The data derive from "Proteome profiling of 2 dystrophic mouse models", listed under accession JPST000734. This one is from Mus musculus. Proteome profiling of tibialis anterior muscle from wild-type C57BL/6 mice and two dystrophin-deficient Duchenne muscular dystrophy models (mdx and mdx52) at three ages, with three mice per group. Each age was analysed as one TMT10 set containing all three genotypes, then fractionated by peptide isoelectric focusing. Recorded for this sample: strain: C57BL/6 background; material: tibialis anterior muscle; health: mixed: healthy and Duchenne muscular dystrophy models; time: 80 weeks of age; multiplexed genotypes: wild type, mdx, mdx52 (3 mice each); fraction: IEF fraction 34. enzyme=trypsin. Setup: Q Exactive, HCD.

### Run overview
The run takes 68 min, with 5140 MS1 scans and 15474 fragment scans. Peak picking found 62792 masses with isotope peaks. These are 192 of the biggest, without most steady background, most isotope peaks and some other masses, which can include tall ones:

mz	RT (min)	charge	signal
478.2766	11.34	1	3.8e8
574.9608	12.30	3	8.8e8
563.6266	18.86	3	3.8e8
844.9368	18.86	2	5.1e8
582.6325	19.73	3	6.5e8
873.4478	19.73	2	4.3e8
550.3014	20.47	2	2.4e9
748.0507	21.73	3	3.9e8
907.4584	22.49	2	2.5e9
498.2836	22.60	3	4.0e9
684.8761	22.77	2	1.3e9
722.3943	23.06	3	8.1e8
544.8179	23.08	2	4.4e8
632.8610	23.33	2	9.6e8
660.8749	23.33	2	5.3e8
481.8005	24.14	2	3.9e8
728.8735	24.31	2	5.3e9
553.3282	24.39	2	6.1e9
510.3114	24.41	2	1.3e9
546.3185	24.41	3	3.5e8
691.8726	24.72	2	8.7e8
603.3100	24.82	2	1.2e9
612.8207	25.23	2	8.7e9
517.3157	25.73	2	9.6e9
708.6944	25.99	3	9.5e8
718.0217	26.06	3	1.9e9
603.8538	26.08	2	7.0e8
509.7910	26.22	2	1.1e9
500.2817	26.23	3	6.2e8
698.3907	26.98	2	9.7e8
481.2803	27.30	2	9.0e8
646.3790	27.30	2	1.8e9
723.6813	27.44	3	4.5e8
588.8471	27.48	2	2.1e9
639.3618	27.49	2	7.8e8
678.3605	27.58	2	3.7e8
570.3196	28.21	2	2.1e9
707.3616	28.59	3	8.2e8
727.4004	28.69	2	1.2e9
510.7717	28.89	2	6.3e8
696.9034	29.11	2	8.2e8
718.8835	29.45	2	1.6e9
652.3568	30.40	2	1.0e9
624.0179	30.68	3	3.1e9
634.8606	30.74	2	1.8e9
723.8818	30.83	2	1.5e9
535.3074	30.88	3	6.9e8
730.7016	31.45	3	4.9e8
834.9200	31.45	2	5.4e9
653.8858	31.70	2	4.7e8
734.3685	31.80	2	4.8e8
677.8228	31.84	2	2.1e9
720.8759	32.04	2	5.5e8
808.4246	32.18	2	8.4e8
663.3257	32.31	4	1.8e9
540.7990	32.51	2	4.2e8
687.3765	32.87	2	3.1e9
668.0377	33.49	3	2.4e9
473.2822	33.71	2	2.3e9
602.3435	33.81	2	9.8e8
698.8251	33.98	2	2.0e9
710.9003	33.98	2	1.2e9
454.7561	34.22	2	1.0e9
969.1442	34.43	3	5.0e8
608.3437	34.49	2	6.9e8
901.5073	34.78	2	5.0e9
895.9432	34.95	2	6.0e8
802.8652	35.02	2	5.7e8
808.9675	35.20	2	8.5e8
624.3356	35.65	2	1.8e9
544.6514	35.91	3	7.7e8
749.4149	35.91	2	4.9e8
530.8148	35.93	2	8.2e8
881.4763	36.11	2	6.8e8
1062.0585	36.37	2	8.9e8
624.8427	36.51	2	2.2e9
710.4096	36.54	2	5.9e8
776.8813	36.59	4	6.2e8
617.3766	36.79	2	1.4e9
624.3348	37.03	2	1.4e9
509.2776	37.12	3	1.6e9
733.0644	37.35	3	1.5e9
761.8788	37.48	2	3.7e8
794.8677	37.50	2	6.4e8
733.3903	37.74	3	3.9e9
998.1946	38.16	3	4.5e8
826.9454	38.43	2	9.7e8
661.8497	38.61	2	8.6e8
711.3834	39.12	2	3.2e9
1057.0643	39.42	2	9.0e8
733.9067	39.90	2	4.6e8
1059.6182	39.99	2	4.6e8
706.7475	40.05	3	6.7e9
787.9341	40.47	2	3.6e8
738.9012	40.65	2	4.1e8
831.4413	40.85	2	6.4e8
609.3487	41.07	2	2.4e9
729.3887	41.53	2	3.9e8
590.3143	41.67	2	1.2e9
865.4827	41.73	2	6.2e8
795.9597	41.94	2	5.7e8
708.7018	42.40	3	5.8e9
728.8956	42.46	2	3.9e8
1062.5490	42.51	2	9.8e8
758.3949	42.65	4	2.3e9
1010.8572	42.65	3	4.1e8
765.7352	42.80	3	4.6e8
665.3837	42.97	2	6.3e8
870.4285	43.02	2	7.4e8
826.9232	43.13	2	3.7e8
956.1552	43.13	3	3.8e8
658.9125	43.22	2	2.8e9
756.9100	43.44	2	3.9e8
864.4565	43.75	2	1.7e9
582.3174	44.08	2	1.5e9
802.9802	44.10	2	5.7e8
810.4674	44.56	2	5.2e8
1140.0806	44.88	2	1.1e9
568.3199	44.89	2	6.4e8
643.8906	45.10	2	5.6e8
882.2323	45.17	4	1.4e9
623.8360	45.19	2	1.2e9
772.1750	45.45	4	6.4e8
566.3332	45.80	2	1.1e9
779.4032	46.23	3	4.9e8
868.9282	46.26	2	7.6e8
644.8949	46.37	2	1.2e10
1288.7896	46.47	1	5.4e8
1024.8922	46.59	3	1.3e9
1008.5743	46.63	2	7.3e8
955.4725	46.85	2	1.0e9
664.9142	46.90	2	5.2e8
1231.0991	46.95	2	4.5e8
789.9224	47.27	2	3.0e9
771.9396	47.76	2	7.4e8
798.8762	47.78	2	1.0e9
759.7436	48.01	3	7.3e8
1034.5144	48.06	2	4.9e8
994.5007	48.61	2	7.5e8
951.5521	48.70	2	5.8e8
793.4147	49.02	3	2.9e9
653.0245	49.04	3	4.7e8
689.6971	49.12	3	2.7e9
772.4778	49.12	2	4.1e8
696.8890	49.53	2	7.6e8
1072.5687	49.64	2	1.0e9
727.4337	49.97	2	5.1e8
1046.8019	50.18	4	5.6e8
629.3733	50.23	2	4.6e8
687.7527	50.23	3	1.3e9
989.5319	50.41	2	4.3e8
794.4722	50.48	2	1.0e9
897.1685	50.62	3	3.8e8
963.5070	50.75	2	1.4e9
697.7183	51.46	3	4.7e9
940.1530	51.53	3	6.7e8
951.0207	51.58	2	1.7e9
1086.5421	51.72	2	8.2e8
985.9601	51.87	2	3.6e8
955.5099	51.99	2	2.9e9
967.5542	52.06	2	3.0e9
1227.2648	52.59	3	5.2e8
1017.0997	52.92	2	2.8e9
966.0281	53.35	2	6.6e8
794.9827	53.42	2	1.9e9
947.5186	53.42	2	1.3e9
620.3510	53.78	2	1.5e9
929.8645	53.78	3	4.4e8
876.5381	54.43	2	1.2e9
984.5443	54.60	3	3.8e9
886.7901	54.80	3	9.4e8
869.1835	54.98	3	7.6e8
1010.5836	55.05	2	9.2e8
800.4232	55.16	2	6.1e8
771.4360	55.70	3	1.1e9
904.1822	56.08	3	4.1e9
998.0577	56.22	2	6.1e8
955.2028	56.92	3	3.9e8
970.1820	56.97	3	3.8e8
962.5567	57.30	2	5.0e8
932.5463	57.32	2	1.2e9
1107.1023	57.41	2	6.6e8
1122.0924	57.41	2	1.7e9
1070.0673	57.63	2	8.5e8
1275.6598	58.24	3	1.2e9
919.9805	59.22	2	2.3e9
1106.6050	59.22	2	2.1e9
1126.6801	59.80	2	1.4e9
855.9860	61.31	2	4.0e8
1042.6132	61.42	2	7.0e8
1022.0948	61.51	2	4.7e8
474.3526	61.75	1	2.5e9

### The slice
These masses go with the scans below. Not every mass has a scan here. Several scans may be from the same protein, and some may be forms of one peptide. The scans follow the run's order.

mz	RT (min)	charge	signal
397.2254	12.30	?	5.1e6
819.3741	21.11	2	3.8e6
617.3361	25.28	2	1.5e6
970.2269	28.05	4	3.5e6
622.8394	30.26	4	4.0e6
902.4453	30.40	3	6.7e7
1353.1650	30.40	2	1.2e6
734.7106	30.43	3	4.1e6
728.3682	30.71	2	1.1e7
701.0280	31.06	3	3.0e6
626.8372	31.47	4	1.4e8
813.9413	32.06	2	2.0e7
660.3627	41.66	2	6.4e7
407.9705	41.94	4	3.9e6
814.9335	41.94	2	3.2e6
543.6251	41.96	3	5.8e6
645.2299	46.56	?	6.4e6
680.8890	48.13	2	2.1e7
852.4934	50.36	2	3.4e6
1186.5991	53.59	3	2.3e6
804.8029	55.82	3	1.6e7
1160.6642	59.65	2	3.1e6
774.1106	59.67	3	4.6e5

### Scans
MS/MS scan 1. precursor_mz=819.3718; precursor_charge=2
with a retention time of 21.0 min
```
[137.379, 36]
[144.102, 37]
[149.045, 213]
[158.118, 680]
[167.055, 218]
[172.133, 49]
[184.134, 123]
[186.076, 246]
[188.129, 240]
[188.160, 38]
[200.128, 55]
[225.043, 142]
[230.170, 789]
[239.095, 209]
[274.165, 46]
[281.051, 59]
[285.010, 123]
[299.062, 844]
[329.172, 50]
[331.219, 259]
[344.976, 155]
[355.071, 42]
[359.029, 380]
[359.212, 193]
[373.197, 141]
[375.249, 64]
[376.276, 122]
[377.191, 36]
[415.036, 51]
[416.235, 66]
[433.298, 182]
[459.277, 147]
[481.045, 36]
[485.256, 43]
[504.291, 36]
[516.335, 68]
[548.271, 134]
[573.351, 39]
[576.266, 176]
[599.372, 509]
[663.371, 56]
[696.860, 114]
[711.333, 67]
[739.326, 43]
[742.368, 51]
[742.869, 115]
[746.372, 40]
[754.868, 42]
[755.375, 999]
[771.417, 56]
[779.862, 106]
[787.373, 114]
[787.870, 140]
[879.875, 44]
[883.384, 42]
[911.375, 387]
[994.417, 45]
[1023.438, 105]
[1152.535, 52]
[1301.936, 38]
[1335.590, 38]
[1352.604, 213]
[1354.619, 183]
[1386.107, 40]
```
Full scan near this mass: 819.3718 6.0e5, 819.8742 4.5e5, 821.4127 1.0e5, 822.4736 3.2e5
Marked peaks:
376.276	y1 +K(+229.16)
433.298	y2 +G
359.212	b1 +(+229.16)-E
416.235	b2 +G
576.266	b3 +C(+57.02)
739.326	b4 +Y
911.375	b6 +GD
516.335	y3-CH4SO
663.371	y4-CH4SO
994.417	b7-CH4SO
331.219	a1
548.271	a3
711.333	a4
883.384	a6
787.373	p-CH4SO++
230.170	whole tag
787.870	p-CH4SO++ iso1
Shortlist: {"(+229.16)-EGC(+57.02)YGDM(+15.99)M(+15.99)GK(+229.16)": "near certain, 99%"}

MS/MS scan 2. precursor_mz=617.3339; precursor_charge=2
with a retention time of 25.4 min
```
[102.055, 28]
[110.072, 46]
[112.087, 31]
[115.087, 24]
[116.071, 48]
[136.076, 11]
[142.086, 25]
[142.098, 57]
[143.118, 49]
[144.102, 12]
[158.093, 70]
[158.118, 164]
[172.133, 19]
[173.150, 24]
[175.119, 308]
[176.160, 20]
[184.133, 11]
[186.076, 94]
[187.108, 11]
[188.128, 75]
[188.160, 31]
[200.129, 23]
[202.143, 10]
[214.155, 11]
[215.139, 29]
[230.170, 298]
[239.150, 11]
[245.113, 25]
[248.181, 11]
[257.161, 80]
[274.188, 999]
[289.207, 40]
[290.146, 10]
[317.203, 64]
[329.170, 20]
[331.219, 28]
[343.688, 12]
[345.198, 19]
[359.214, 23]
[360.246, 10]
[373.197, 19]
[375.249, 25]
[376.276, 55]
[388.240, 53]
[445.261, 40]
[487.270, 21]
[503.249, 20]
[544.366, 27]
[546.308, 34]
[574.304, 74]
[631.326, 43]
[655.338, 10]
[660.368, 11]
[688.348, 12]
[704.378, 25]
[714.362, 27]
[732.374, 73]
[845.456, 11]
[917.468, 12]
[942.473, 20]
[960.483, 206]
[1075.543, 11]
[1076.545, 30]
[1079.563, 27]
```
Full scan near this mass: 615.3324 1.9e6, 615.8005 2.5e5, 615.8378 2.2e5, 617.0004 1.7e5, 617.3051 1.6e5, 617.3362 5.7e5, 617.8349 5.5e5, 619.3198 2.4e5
Marked peaks:
175.119	y1 +R
274.188	y2 +V
660.368	y6
917.468	y9 +AGE
317.203	b1 +(+229.16)-S
388.240	b2 +A
445.261	b3 +G
574.304	b4 +E
631.326	b5 +G
732.374	b6 +T
845.456	b7 +L
960.483	b8 +D
158.093	y1-NH3
257.161	y2-NH3
714.362	b6-H2O
942.473	b8-H2O
289.207	a1
360.246	a2
546.308	a4
704.378	a6
215.139	TL internal
102.055	imm. E
112.087	imm. R-NH3
230.170	whole tag
Shortlist: {"(+229.16)-SAGEGTLDVR": "near certain, 99%"}

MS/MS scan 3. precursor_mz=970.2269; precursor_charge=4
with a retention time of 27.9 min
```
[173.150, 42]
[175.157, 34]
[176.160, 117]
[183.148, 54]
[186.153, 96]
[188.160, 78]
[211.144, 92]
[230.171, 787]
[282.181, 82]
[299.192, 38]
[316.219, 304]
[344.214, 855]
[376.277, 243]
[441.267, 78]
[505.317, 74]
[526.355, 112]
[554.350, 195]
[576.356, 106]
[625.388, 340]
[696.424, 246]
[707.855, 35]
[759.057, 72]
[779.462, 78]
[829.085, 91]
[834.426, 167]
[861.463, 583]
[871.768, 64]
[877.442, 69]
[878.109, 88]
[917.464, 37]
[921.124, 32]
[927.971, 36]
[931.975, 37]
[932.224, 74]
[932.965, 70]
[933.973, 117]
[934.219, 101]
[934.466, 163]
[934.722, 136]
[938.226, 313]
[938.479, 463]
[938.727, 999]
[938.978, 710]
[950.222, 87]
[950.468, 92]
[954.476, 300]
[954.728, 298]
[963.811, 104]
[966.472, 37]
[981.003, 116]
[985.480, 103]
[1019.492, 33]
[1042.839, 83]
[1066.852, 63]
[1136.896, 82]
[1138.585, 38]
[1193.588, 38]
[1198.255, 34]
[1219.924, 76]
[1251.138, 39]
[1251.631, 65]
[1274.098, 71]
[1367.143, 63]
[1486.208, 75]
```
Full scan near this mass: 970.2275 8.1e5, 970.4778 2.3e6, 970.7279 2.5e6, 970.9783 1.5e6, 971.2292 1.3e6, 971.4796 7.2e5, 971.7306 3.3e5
Marked peaks:
376.277	y1 +K(+229.16)
505.317	y2 +E
576.356	y3 +A
861.463	y6 +GNN
981.003	y14++
759.057	y17+++ +SAR
1251.138	y19++ +PE
834.426	y19+++
877.442	y20+++ +E
344.214	b1 +(+229.16)-N
441.267	b2 +P
554.350	b3 +L
625.388	b4 +A
696.424	b5 +A
779.462	b6-CH4SO
316.219	a1
526.355	a3
282.181	PLA internal
230.171	whole tag
1251.631	y19++ iso1
Shortlist: {"(+229.16)-NPLAAM(+15.99)M(+15.99)EEEPESARPEEGK(+229.16)SQDGNNAEK(+229.16)": "very likely, 90%"}

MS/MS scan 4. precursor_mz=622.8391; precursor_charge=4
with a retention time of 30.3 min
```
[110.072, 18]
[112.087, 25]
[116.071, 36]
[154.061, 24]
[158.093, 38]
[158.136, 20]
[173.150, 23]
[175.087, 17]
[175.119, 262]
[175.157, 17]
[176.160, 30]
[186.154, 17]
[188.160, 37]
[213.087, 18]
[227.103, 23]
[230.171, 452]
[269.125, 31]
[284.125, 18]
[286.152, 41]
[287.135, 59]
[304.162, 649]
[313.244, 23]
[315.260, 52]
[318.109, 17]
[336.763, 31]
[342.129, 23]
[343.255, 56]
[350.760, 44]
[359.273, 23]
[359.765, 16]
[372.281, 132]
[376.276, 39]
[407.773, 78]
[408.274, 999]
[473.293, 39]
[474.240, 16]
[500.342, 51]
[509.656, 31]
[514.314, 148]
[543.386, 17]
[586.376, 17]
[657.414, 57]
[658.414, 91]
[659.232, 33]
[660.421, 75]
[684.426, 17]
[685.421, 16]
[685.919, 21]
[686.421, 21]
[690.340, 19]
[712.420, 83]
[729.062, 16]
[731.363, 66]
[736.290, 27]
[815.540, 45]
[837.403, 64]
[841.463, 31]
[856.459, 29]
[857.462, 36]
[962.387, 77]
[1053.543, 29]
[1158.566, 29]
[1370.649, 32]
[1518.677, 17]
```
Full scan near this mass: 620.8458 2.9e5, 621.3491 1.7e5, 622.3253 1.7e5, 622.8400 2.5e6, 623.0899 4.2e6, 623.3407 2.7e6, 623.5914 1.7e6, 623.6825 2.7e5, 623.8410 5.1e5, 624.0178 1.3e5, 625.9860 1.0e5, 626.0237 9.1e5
Marked peaks:
175.119	y1 +R
304.162	y2 +E
736.290	y5 +DW(+15.99)D
962.387	y7 +PE
731.363	y10++ +AAK(+229.16)
837.403	y12++ +PD
343.255	b1 +(+229.16)-I
350.760	b2++ +K(+229.16)
815.540	b3 +D
408.274	b3++
514.314	b5++ +PD
509.656	b8+++ +AAK(+229.16)
729.062	b13+++
158.093	y1-NH3
286.152	y2-H2O
287.135	y2-NH3
315.260	a1
213.087	DP internal
227.103	PE internal
284.125	PDA internal
318.109	DW(+15.99) internal
342.129	PED internal
473.293	K(+229.16)D internal
500.342	AAK(+229.16) internal
659.232	PEDW(+15.99)D internal
712.420	PDAAK(+229.16) internal
112.087	imm. R-NH3
230.171	whole tag
Shortlist: {"(+229.16)-IK(+229.16)DPDAAK(+229.16)PEDW(+15.99)DER": "likely, 70%"}

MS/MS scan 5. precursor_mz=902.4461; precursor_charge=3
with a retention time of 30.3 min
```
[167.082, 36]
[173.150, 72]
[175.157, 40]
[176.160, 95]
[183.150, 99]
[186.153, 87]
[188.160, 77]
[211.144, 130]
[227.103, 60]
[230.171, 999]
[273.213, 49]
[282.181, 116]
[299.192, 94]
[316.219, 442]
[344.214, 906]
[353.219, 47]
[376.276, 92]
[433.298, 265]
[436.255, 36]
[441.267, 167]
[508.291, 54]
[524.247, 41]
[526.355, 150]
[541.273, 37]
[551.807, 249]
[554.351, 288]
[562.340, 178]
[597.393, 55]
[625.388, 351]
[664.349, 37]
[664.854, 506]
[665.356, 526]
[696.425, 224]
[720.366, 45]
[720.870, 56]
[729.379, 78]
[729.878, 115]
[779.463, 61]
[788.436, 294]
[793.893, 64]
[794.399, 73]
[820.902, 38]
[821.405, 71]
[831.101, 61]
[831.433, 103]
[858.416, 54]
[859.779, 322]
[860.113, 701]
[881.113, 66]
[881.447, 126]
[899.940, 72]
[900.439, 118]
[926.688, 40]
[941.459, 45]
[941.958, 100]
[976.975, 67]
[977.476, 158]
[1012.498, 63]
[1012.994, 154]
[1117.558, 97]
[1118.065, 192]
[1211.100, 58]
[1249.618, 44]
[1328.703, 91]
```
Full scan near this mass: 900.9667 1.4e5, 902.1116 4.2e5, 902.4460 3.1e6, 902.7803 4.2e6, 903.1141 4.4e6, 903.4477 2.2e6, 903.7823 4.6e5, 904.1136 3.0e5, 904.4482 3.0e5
Compared with scan 3, the neutral mass is about 1172.56 Da lighter. Shared peaks include that scan's b1, b2, b3, b4, b5 and y1. Shifted by that mass, divided by the ion's charge: that scan's y19++ to 664.854 (y10++ here).
Marked peaks:
376.276	y1 +K(+229.16)
433.298	y2 +G
562.340	y3 +E
788.436	y5 +PE
508.291	y7++ +AR
551.807	y8++ +S
1328.703	y10 +PE
664.854	y10++
729.379	y11++ +E
793.893	y12++ +E
858.416	y13++ +E
344.214	b1 +(+229.16)-N
441.267	b2 +P
554.351	b3 +L
625.388	b4 +A
696.425	b5 +A
720.366	y11-H2O++
720.870	y11-NH3++
779.463	b6-CH4SO
316.219	a1
526.355	a3
597.393	a4
881.113	p-CH4SO+++
183.150	PL-CO internal
211.144	PL internal
227.103	EP internal
282.181	PLA internal
353.219	PLAA internal
541.273	PESAR internal
230.171	whole tag
665.356	y10++ iso1
729.878	y11++ iso1
794.399	y12++ iso1
881.447	p-CH4SO+++ iso1
Shortlist: {"(+229.16)-NPLAAM(+15.99)M(+15.99)EEEPESARPEEGK(+229.16)": "near certain, 99%"}

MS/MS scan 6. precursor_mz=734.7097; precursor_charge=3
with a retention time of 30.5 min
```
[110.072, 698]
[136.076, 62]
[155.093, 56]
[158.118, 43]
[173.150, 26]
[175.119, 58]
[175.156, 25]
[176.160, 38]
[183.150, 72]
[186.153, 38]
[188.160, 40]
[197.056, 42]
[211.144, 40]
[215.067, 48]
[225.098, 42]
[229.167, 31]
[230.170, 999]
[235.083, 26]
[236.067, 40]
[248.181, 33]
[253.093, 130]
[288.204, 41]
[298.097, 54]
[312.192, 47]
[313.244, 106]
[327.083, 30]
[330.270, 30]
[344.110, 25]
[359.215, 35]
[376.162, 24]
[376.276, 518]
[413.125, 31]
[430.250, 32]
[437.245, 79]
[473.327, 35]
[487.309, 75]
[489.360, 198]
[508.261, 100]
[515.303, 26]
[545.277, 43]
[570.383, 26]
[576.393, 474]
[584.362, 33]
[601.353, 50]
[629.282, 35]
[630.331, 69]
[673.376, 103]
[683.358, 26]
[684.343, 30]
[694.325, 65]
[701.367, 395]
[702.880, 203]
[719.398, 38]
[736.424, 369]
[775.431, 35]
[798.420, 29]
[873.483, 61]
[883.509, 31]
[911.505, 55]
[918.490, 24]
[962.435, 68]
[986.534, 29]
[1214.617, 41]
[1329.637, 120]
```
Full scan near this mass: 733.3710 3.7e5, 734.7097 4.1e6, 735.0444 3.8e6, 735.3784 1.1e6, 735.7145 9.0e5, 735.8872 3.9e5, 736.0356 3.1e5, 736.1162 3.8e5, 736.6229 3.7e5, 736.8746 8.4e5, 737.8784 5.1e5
Marked peaks:
376.276	y1 +K(+229.16)
489.360	y2 +L
576.393	y3 +S
736.424	y4 +C(+57.02)
873.483	y5 +H
437.245	y5++
701.367	b3 +(+229.16)-NEK(+100.02)
798.420	b4 +P
911.505	b5 +L
1214.617	b8 +TSD
1329.637	b9 +D
719.398	y4-NH3
683.358	b3-H2O
684.343	b3-NH3
673.376	a3
883.509	a5
183.150	PL-CO internal
211.144	PL internal
225.098	DH-CO internal
253.093	DH internal
298.097	HC(+57.02) internal
312.192	PLT internal
413.125	DHC(+57.02) internal
629.282	PLTSDD internal
110.072	imm. H
230.170	whole tag
Shortlist: {"(+229.16)-NEK(+100.02)PLTSDDHC(+57.02)SLK(+229.16)": "very likely, 90%"}

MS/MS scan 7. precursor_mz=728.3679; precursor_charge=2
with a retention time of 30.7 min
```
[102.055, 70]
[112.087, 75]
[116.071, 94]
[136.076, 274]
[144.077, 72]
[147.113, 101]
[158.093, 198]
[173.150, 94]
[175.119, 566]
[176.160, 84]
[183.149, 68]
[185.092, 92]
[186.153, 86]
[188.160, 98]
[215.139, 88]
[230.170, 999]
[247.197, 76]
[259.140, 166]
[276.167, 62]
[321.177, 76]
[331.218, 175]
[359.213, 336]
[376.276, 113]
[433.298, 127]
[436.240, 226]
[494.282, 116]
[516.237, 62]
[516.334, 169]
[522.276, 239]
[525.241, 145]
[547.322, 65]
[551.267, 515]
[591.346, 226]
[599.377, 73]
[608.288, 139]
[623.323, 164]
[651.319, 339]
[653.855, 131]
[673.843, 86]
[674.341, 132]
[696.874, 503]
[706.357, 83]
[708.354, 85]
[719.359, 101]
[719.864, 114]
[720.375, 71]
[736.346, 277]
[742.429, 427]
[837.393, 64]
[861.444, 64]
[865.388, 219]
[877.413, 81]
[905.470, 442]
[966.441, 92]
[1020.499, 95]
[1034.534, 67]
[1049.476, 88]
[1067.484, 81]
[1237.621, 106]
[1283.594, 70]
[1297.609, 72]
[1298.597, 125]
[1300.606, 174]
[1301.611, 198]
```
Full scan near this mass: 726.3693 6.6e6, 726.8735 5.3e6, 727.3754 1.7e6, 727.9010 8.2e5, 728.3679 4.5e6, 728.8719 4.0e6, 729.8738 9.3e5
Marked peaks:
175.119	y1 +R
276.167	y2 +T
591.346	y5 +TTL
865.388	b5
966.441	b6 +T
1067.484	b7 +T
158.093	y1-NH3
259.140	y2-NH3
1049.476	b7-H2O
837.393	a5
719.359	p-H2O++
719.864	p-NH3++
102.055	imm. E
112.087	imm. R-NH3
230.170	whole tag
Shortlist: {"(+229.16)-DVEEM(+31.99)TTLTR": "very likely, 85%"}

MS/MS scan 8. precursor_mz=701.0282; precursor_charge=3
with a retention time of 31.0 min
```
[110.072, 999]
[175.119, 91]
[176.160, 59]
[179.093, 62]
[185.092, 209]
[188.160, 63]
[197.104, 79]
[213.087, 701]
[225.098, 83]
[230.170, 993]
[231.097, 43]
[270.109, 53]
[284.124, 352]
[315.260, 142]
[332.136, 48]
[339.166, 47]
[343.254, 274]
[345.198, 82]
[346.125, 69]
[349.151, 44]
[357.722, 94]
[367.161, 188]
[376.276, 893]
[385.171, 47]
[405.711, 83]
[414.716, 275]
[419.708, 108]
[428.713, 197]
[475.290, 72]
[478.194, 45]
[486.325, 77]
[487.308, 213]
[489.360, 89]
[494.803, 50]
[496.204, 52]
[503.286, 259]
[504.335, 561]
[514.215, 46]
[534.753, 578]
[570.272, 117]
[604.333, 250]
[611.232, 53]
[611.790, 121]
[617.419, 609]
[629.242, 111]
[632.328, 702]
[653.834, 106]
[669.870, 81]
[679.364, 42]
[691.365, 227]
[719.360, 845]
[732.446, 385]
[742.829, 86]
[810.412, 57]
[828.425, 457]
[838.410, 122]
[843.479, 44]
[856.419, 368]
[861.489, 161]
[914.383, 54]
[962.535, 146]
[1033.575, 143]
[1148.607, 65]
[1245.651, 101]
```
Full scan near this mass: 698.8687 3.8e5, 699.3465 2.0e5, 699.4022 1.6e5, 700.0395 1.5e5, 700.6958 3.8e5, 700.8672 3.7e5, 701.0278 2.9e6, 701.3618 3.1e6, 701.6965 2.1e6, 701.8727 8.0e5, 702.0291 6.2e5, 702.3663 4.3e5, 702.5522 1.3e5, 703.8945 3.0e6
Marked peaks:
376.276	y1 +K(+229.16)
504.335	y2 +Q
617.419	y3 +L
732.446	y4 +D
861.489	y5 +E
962.535	y6 +T
1033.575	y7 +A
1148.607	y8 +D
1245.651	y9 +P
343.254	b1 +(+229.16)-L
503.286	b2 +C(+57.02)
632.328	b3 +E
719.360	b4 +S
856.419	b5 +H
428.713	b5++
534.753	b7++ +PD
570.272	b8++ +A
742.829	b11++ +TED
486.325	y2-H2O
487.308	y2-NH3
357.722	y4-H2O++
843.479	y5-H2O
838.410	b5-H2O
419.708	b5-H2O++
611.790	b9-H2O++
315.260	a1
475.290	a2
604.333	a3
691.365	a4
828.425	a5
185.092	PD-CO internal
197.104	SH-CO internal
213.087	PD internal
225.098	SH internal
231.097	TE internal
284.124	PDA internal
346.125	TED internal
385.171	PDAT internal
514.215	PDATE internal
629.242	PDATED internal
110.072	imm. H
230.170	whole tag
Shortlist: {"(+229.16)-LC(+57.02)ESHPDATEDLQK(+229.16)": "near certain, 99%"}

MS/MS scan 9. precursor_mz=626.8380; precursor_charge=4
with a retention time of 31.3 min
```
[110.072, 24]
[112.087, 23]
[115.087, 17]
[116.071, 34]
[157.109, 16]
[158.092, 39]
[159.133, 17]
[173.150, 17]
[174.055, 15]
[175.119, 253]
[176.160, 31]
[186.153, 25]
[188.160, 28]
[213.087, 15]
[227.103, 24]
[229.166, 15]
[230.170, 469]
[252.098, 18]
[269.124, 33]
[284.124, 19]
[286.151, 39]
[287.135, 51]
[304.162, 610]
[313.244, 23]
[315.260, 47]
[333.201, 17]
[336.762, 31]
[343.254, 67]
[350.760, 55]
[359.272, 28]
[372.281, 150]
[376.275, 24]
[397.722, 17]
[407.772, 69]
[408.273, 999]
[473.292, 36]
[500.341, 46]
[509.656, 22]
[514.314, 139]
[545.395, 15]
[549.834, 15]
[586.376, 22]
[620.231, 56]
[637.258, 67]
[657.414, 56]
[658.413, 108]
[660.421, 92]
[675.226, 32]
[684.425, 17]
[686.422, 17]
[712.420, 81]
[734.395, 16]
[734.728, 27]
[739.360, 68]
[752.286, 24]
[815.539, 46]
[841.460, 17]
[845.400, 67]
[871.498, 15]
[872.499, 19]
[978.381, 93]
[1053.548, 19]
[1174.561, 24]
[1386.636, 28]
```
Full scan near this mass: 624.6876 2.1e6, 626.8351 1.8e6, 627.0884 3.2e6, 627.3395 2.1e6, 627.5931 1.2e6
Marked peaks:
175.119	y1 +R
304.162	y2 +E
637.258	y4 +W(+31.99)D
752.286	y5 +D
978.381	y7 +PE
739.360	y10++ +AAK(+229.16)
845.400	y12++ +PD
343.254	b1 +(+229.16)-I
350.760	b2++ +K(+229.16)
815.539	b3 +D
408.273	b3++
514.314	b5++ +PD
549.834	b6++ +A
509.656	b8+++ +AK(+229.16)
734.395	b13+++
157.109	y1-H2O
158.092	y1-NH3
286.151	y2-H2O
287.135	y2-NH3
620.231	y4-NH3
315.260	a1
213.087	DP internal
227.103	PE internal
284.124	PDA internal
473.292	K(+229.16)D internal
500.341	AAK(+229.16) internal
675.226	PEDW(+31.99)D internal
712.420	PDAAK(+229.16) internal
112.087	imm. R-NH3
230.170	whole tag
734.728	b13+++ iso1
Shortlist: {"(+229.16)-IK(+229.16)DPDAAK(+229.16)PEDW(+31.99)DER": "very likely, 90%"}

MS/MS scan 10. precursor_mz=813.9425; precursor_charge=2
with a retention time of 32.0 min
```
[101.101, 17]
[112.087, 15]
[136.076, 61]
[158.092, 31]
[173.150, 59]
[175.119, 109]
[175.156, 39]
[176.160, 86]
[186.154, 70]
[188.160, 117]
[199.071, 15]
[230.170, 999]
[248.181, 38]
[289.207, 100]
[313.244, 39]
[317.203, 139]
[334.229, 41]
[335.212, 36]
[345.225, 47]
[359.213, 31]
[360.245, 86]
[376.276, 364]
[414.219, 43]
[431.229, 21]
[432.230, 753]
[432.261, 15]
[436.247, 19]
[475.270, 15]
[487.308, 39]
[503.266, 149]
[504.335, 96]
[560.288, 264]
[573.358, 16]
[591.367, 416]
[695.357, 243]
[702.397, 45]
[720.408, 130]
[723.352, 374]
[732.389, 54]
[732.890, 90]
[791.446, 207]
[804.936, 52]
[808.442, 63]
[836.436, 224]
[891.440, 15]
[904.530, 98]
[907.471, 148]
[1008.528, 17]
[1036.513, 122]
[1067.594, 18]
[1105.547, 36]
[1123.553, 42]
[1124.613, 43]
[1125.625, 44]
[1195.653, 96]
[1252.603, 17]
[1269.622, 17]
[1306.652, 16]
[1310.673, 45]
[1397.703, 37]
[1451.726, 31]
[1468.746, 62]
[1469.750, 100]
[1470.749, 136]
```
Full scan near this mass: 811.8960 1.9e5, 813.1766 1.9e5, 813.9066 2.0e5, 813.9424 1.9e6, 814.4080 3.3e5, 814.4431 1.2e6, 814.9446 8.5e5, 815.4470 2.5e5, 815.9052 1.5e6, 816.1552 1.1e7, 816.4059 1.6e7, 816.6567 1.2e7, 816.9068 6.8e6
Marked peaks:
376.276	y1 +K(+229.16)
504.335	y2 +Q
591.367	y3 +S
720.408	y4 +E
791.446	y5 +A
904.530	y6 +L
1067.594	y7 +Y
1124.613	y8 +G
1195.653	y9 +A
1310.673	y10 +D
317.203	b1 +(+229.16)-S
432.230	b2 +D
503.266	b3 +A
560.288	b4 +G
723.352	b5 +Y
836.436	b6 +L
907.471	b7 +A
1036.513	b8 +E
1123.553	b9 +S
487.308	y2-NH3
573.358	y3-H2O
702.397	y4-H2O
414.219	b2-H2O
1105.547	b9-H2O
289.207	a1
475.270	a3
695.357	a5
808.442	a6
804.936	p-H2O++
136.076	imm. Y
230.170	whole tag
1125.625	y8 iso1
Shortlist: {"(+229.16)-SDAGYLAESQK(+229.16)": "near certain, 99%"}

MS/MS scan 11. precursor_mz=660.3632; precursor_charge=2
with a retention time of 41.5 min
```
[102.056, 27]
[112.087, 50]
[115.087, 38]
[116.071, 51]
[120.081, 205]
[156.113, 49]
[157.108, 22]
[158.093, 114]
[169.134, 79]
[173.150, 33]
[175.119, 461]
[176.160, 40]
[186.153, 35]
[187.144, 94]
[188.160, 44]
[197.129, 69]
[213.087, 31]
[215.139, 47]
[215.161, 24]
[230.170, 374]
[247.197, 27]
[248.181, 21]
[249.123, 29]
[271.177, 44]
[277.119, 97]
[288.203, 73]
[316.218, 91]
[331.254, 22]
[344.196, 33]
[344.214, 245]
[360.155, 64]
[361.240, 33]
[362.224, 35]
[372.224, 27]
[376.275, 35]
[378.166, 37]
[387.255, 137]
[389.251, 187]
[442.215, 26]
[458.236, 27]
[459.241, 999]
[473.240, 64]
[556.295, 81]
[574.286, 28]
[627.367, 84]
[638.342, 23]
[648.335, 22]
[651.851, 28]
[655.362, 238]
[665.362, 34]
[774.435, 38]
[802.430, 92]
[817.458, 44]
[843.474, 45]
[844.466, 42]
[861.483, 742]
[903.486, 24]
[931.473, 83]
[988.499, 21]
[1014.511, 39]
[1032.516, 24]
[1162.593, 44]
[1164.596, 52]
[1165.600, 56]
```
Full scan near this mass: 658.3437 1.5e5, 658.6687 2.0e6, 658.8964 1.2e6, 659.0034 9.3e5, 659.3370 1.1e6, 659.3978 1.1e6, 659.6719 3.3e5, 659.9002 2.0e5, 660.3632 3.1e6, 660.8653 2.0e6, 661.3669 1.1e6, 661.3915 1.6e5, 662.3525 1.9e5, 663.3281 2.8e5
Marked peaks:
175.119	y1 +R
288.203	y2 +L
389.251	y3 +T
665.362	y5 +FE
861.483	y7 +PV
344.214	b1 +(+229.16)-N
459.241	b2 +D
556.295	b3 +P
655.362	b4 +V
802.430	b5 +F
931.473	b6 +E
1032.516	b7 +T
157.108	y1-H2O
158.093	y1-NH3
271.177	y2-NH3
372.224	y3-NH3
648.335	y5-NH3
843.474	y7-H2O
442.215	b2-NH3
1014.511	b7-H2O
316.218	a1
627.367	a4
774.435	a5
651.851	p-NH3++
169.134	PV-CO internal
187.144	TL-CO internal
197.129	PV internal
213.087	DP internal
215.139	TL internal
249.123	FE-CO internal
277.119	FE internal
344.196	PVF internal
360.155	FET-H2O internal
378.166	FET internal
473.240	PVFE internal
574.286	PVFET internal
102.056	imm. E
112.087	imm. R-NH3
120.081	imm. F
230.170	whole tag
Shortlist: {"(+229.16)-NDPVFETLR": "near certain, 99%"}

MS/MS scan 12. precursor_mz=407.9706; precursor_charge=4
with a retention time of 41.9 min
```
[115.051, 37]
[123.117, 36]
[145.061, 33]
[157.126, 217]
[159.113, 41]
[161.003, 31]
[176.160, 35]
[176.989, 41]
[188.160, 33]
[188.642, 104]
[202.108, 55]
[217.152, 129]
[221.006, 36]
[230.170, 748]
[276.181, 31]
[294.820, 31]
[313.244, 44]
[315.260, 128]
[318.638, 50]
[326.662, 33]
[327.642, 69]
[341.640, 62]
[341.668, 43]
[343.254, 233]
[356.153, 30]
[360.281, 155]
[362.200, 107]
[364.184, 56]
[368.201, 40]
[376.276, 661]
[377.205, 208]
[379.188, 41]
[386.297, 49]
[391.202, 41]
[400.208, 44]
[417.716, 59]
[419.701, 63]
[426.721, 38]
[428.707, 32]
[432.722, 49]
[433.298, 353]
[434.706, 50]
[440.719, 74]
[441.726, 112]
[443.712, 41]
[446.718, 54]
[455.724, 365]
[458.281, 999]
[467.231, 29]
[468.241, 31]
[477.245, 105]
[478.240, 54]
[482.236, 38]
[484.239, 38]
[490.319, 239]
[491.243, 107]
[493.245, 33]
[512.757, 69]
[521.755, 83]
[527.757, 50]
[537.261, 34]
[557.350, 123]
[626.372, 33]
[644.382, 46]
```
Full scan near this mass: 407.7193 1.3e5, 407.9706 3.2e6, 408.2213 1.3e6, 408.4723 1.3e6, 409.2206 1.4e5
Marked peaks:
376.276	y1 +K(+229.16)
188.642	y1++
433.298	y2 +G
217.152	y2++
490.319	y3 +G
443.712	y7++
493.245	y8++ +V
343.254	b1 +(+229.16)-I
458.281	b2 +D
557.350	b3 +V
644.382	b4 +S
434.706	y7-H2O++
484.239	y8-H2O++
527.757	y9-H2O++
626.372	b4-H2O
315.260	a1
115.051	GG internal
145.061	SG internal
230.170	whole tag
Shortlist: {"(+229.16)-IDVSVEAASGGK(+229.16) + a calcium ion in place of two protons (+37.947 Da) (site open)": "very likely, 90%"}

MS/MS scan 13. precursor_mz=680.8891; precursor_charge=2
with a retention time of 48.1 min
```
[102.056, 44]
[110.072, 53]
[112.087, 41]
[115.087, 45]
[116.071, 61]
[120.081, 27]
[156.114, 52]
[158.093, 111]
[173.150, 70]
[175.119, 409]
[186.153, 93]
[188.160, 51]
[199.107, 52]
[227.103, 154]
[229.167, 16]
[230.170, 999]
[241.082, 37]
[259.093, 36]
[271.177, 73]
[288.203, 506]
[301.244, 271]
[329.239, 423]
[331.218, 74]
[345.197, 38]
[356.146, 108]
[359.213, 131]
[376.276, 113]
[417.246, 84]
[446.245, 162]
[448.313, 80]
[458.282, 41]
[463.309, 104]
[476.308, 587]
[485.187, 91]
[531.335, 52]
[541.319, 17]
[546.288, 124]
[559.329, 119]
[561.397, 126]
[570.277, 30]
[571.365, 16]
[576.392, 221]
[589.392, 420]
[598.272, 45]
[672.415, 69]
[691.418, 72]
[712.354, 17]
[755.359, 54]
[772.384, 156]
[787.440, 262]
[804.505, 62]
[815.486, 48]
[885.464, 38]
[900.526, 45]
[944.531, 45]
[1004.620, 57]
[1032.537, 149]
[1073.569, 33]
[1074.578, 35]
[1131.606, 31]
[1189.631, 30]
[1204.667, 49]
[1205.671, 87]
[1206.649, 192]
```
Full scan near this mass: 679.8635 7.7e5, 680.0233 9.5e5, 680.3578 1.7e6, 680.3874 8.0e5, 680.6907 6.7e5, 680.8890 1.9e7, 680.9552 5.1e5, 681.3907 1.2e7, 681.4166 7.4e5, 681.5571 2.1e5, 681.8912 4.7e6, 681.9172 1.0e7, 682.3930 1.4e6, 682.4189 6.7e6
Marked peaks:
175.119	y1 +R
288.203	y2 +L
417.246	y3 +E
546.288	y4 +E
772.384	y6 +PE
885.464	y7 +I
1032.537	y8 +F
329.239	b1 +(+229.16)-V
476.308	b2 +F
589.392	b3 +I
815.486	b5 +PE
944.531	b6 +E
1073.569	b7 +E
158.093	y1-NH3
271.177	y2-NH3
755.359	y6-NH3
301.244	a1
448.313	a2
561.397	a3
199.107	PE-CO internal
227.103	PE internal
241.082	EE-H2O internal
259.093	EE internal
356.146	PEE internal
485.187	PEEE internal
598.272	PEEEL internal
102.056	imm. E
112.087	imm. R-NH3
120.081	imm. F
230.170	whole tag
1074.578	b7 iso1
Shortlist: {"(+229.16)-VFIPEEELR": "near certain, 99%"}

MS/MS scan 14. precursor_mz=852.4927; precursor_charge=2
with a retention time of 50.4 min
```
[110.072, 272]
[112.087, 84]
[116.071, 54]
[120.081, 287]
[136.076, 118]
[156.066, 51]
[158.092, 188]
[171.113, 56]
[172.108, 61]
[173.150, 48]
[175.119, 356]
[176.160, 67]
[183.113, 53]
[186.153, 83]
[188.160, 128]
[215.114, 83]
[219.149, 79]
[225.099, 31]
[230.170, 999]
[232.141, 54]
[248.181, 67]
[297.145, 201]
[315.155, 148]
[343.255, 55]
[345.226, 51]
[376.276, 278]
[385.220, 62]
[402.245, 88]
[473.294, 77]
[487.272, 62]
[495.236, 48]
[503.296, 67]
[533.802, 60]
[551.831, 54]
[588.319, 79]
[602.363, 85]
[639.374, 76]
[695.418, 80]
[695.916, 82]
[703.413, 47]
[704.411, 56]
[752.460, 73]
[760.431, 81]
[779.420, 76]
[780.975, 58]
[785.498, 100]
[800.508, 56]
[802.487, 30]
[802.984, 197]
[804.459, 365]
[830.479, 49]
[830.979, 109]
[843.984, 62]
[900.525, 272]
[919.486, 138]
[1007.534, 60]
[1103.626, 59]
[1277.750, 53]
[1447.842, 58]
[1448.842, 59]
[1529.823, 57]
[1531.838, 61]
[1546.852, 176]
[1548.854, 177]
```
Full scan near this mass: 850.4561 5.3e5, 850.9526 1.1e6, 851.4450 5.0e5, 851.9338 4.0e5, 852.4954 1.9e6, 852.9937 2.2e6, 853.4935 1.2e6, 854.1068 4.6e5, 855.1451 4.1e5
Marked peaks:
175.119	y1 +R
232.141	y2 +G
345.226	y3 +L
402.245	y4 +G
503.296	y5 +T
602.363	y6 +V
703.413	y7 +T
804.459	y8 +T
919.486	y9 +D
785.498	b4
900.525	b5 +D
158.092	y1-NH3
215.114	y2-NH3
385.220	y4-NH3
843.984	p-NH3++
112.087	imm. R-NH3
230.170	whole tag
Shortlist: {"(+229.16)-TLLK(+100.02)DTTVTGLGR": "very likely, 85%"}

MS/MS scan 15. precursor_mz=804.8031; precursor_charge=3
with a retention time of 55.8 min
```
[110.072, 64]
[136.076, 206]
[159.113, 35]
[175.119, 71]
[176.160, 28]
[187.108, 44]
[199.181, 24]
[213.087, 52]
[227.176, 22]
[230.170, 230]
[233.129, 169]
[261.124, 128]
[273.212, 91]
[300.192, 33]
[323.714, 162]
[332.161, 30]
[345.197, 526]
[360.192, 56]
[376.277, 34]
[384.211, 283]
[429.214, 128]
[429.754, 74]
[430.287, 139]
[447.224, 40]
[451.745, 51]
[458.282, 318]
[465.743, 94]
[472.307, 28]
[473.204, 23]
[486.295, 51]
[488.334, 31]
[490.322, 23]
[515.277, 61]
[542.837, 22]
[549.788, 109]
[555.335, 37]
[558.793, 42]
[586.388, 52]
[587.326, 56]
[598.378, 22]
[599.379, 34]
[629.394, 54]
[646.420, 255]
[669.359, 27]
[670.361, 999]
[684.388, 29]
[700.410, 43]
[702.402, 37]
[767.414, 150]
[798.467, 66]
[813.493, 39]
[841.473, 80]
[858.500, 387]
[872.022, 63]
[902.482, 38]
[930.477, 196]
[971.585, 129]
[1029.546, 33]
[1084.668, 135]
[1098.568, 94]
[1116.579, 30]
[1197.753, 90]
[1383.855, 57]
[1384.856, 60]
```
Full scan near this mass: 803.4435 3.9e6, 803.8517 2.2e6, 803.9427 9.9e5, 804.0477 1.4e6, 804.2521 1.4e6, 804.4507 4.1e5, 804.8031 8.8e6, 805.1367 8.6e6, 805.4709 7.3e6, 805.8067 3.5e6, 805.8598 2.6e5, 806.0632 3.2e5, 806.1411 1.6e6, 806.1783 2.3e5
Marked peaks:
175.119	y1 +R
646.420	y3 +K(+229.16)N
323.714	y3++
858.500	y5 +PD
429.754	y5++
971.585	y6 +L
486.295	y6++
1084.668	y7 +L
542.837	y7++
1197.753	y8 +L
599.379	y8++
1383.855	y10 +SV
872.022	y13++ +PYV
345.197	b1 +(+229.16)-D
458.282	b2 +L
555.335	b3 +P
670.361	b4 +D
767.414	b5 +P
930.477	b6 +Y
1029.546	b7 +V
1116.579	b8 +S
629.394	y3-NH3
841.473	y5-NH3
1098.568	b8-H2O
430.287	a2
902.482	a6
159.113	VS-CO internal
187.108	VS internal
199.181	LL-CO internal
213.087	PD internal
227.176	LL internal
233.129	PY-CO internal
261.124	PY internal
300.192	SVL internal
360.192	PYV internal
447.224	PYVS internal
472.307	K(+229.16)N internal
473.204	PDPY internal
684.388	PDK(+229.16)N internal
136.076	imm. Y
230.170	whole tag
1384.856	y10 iso1
Shortlist: {"(+229.16)-DLPDPYVSVLLLPDK(+229.16)NR": "near certain, 99%"}

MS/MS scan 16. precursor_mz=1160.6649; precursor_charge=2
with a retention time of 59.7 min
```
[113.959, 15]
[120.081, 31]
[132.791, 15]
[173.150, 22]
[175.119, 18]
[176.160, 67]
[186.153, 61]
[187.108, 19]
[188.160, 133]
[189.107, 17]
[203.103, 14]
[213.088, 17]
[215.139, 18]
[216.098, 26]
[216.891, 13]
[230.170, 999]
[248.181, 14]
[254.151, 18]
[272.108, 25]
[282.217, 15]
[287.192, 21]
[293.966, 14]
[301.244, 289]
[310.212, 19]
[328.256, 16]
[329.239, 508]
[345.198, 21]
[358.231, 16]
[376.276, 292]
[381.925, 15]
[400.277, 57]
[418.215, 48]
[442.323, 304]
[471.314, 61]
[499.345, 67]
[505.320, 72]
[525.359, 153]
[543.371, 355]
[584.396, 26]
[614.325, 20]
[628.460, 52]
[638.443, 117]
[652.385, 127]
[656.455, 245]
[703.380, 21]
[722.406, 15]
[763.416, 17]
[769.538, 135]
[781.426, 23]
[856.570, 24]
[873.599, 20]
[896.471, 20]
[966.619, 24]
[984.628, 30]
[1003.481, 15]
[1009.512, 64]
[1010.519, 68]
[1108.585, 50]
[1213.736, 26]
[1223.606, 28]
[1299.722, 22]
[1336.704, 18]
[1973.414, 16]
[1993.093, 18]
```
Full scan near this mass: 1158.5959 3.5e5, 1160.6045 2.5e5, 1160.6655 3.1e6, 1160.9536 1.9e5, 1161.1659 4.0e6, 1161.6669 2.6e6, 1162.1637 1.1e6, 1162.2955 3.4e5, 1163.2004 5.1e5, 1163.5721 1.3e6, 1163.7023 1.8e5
Marked peaks:
376.276	y1 +K(+229.16)
505.320	y2 +E
652.385	y3 +F
781.426	y4 +E
1009.512	y6 +NN
1108.585	y7 +V
1223.606	y8 +D
1336.704	y9 +I
329.239	b1 +(+229.16)-V
442.323	b2 +L
543.371	b3 +T
656.455	b4 +L
769.538	b5 +L
856.570	b6 +S
984.628	b7 +Q
763.416	y4-H2O
525.359	b3-H2O
638.443	b4-H2O
966.619	b7-H2O
301.244	a1
628.460	a4
215.139	LT internal
216.098	SQ internal
120.081	imm. F
230.170	whole tag
1010.519	y6 iso1
Shortlist: {"(+229.16)-VLTLLSQIDVNNEFEK(+229.16)": "near certain, 99%"}

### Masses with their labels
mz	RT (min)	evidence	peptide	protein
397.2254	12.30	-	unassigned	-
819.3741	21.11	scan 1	(+229.16)-EGC(+57.02)YGDM(+15.99)M(+15.99)GK(+229.16)	Vcan
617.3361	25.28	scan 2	(+229.16)-SAGEGTLDVR	Lrrfip1 (or a close relative)
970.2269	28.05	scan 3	(+229.16)-NPLAAM(+15.99)M(+15.99)EEEPESARPEEGK(+229.16)SQDGNNAEK(+229.16)	Stac3
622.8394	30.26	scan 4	(+229.16)-IK(+229.16)DPDAAK(+229.16)PEDW(+15.99)DER (uncertain)	Calr, if the peptide is right
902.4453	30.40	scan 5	(+229.16)-NPLAAM(+15.99)M(+15.99)EEEPESARPEEGK(+229.16)	Stac3
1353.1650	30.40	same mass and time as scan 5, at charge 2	(+229.16)-NPLAAM(+15.99)M(+15.99)EEEPESARPEEGK(+229.16)	Stac3
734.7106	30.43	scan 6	(+229.16)-NEK(+100.02)PLTSDDHC(+57.02)SLK(+229.16)	Myom1
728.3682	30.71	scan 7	(+229.16)-DVEEM(+31.99)TTLTR	Vcan
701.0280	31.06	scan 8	(+229.16)-LC(+57.02)ESHPDATEDLQK(+229.16)	Spta1
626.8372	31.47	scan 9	(+229.16)-IK(+229.16)DPDAAK(+229.16)PEDW(+31.99)DER	Calr
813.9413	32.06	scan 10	(+229.16)-SDAGYLAESQK(+229.16)	Hadha
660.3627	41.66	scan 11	(+229.16)-NDPVFETLR	Stac3
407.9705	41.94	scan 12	(+229.16)-IDVSVEAASGGK(+229.16) + a calcium ion in place of two protons (+37.947 Da) (site open)	Dld
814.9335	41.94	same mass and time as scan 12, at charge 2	(+229.16)-IDVSVEAASGGK(+229.16) + a calcium ion in place of two protons (+37.947 Da) (site open)	Dld
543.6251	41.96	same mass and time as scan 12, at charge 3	(+229.16)-IDVSVEAASGGK(+229.16) with a calcium ion in place of two protons (+37.947 Da) (unlocalised)	Dld
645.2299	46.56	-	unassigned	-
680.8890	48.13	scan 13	(+229.16)-VFIPEEELR	Myom1
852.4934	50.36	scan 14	(+229.16)-TLLK(+100.02)DTTVTGLGR	Hadha
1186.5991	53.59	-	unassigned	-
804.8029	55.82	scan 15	(+229.16)-DLPDPYVSVLLLPDK(+229.16)NR	Esyt1
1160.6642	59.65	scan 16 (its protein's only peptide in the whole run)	(+229.16)-VLTLLSQIDVNNEFEK(+229.16)	Nup205 (rests on one peptide)
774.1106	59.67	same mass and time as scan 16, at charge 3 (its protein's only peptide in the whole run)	(+229.16)-VLTLLSQIDVNNEFEK(+229.16)	Nup205 (rests on one peptide)

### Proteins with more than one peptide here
- Scans 1 and 7: 2 peptides of Versican core protein (Vcan, Q62059). These scans cover residues 215-224 and 760-769 of its 3357 residues.
- Scans 3, 5 and 11: 3 peptides of SH3 and cysteine-rich domain-containing protein 3 (Stac3, Q8BZ71). These scans cover residues 169-177 and 196-224 of its 360 residues.
- Scans 6 and 13: 2 peptides of Myomesin-1 (Myom1, Q62234). These scans cover residues 1591-1604 and 1645-1653 of its 1667 residues.
- Scans 10 and 14: 2 peptides of Trifunctional enzyme subunit alpha, mitochondrial (Hadha, Q8BMS1). These scans cover residues 316-326 and 387-399 of its 763 residues.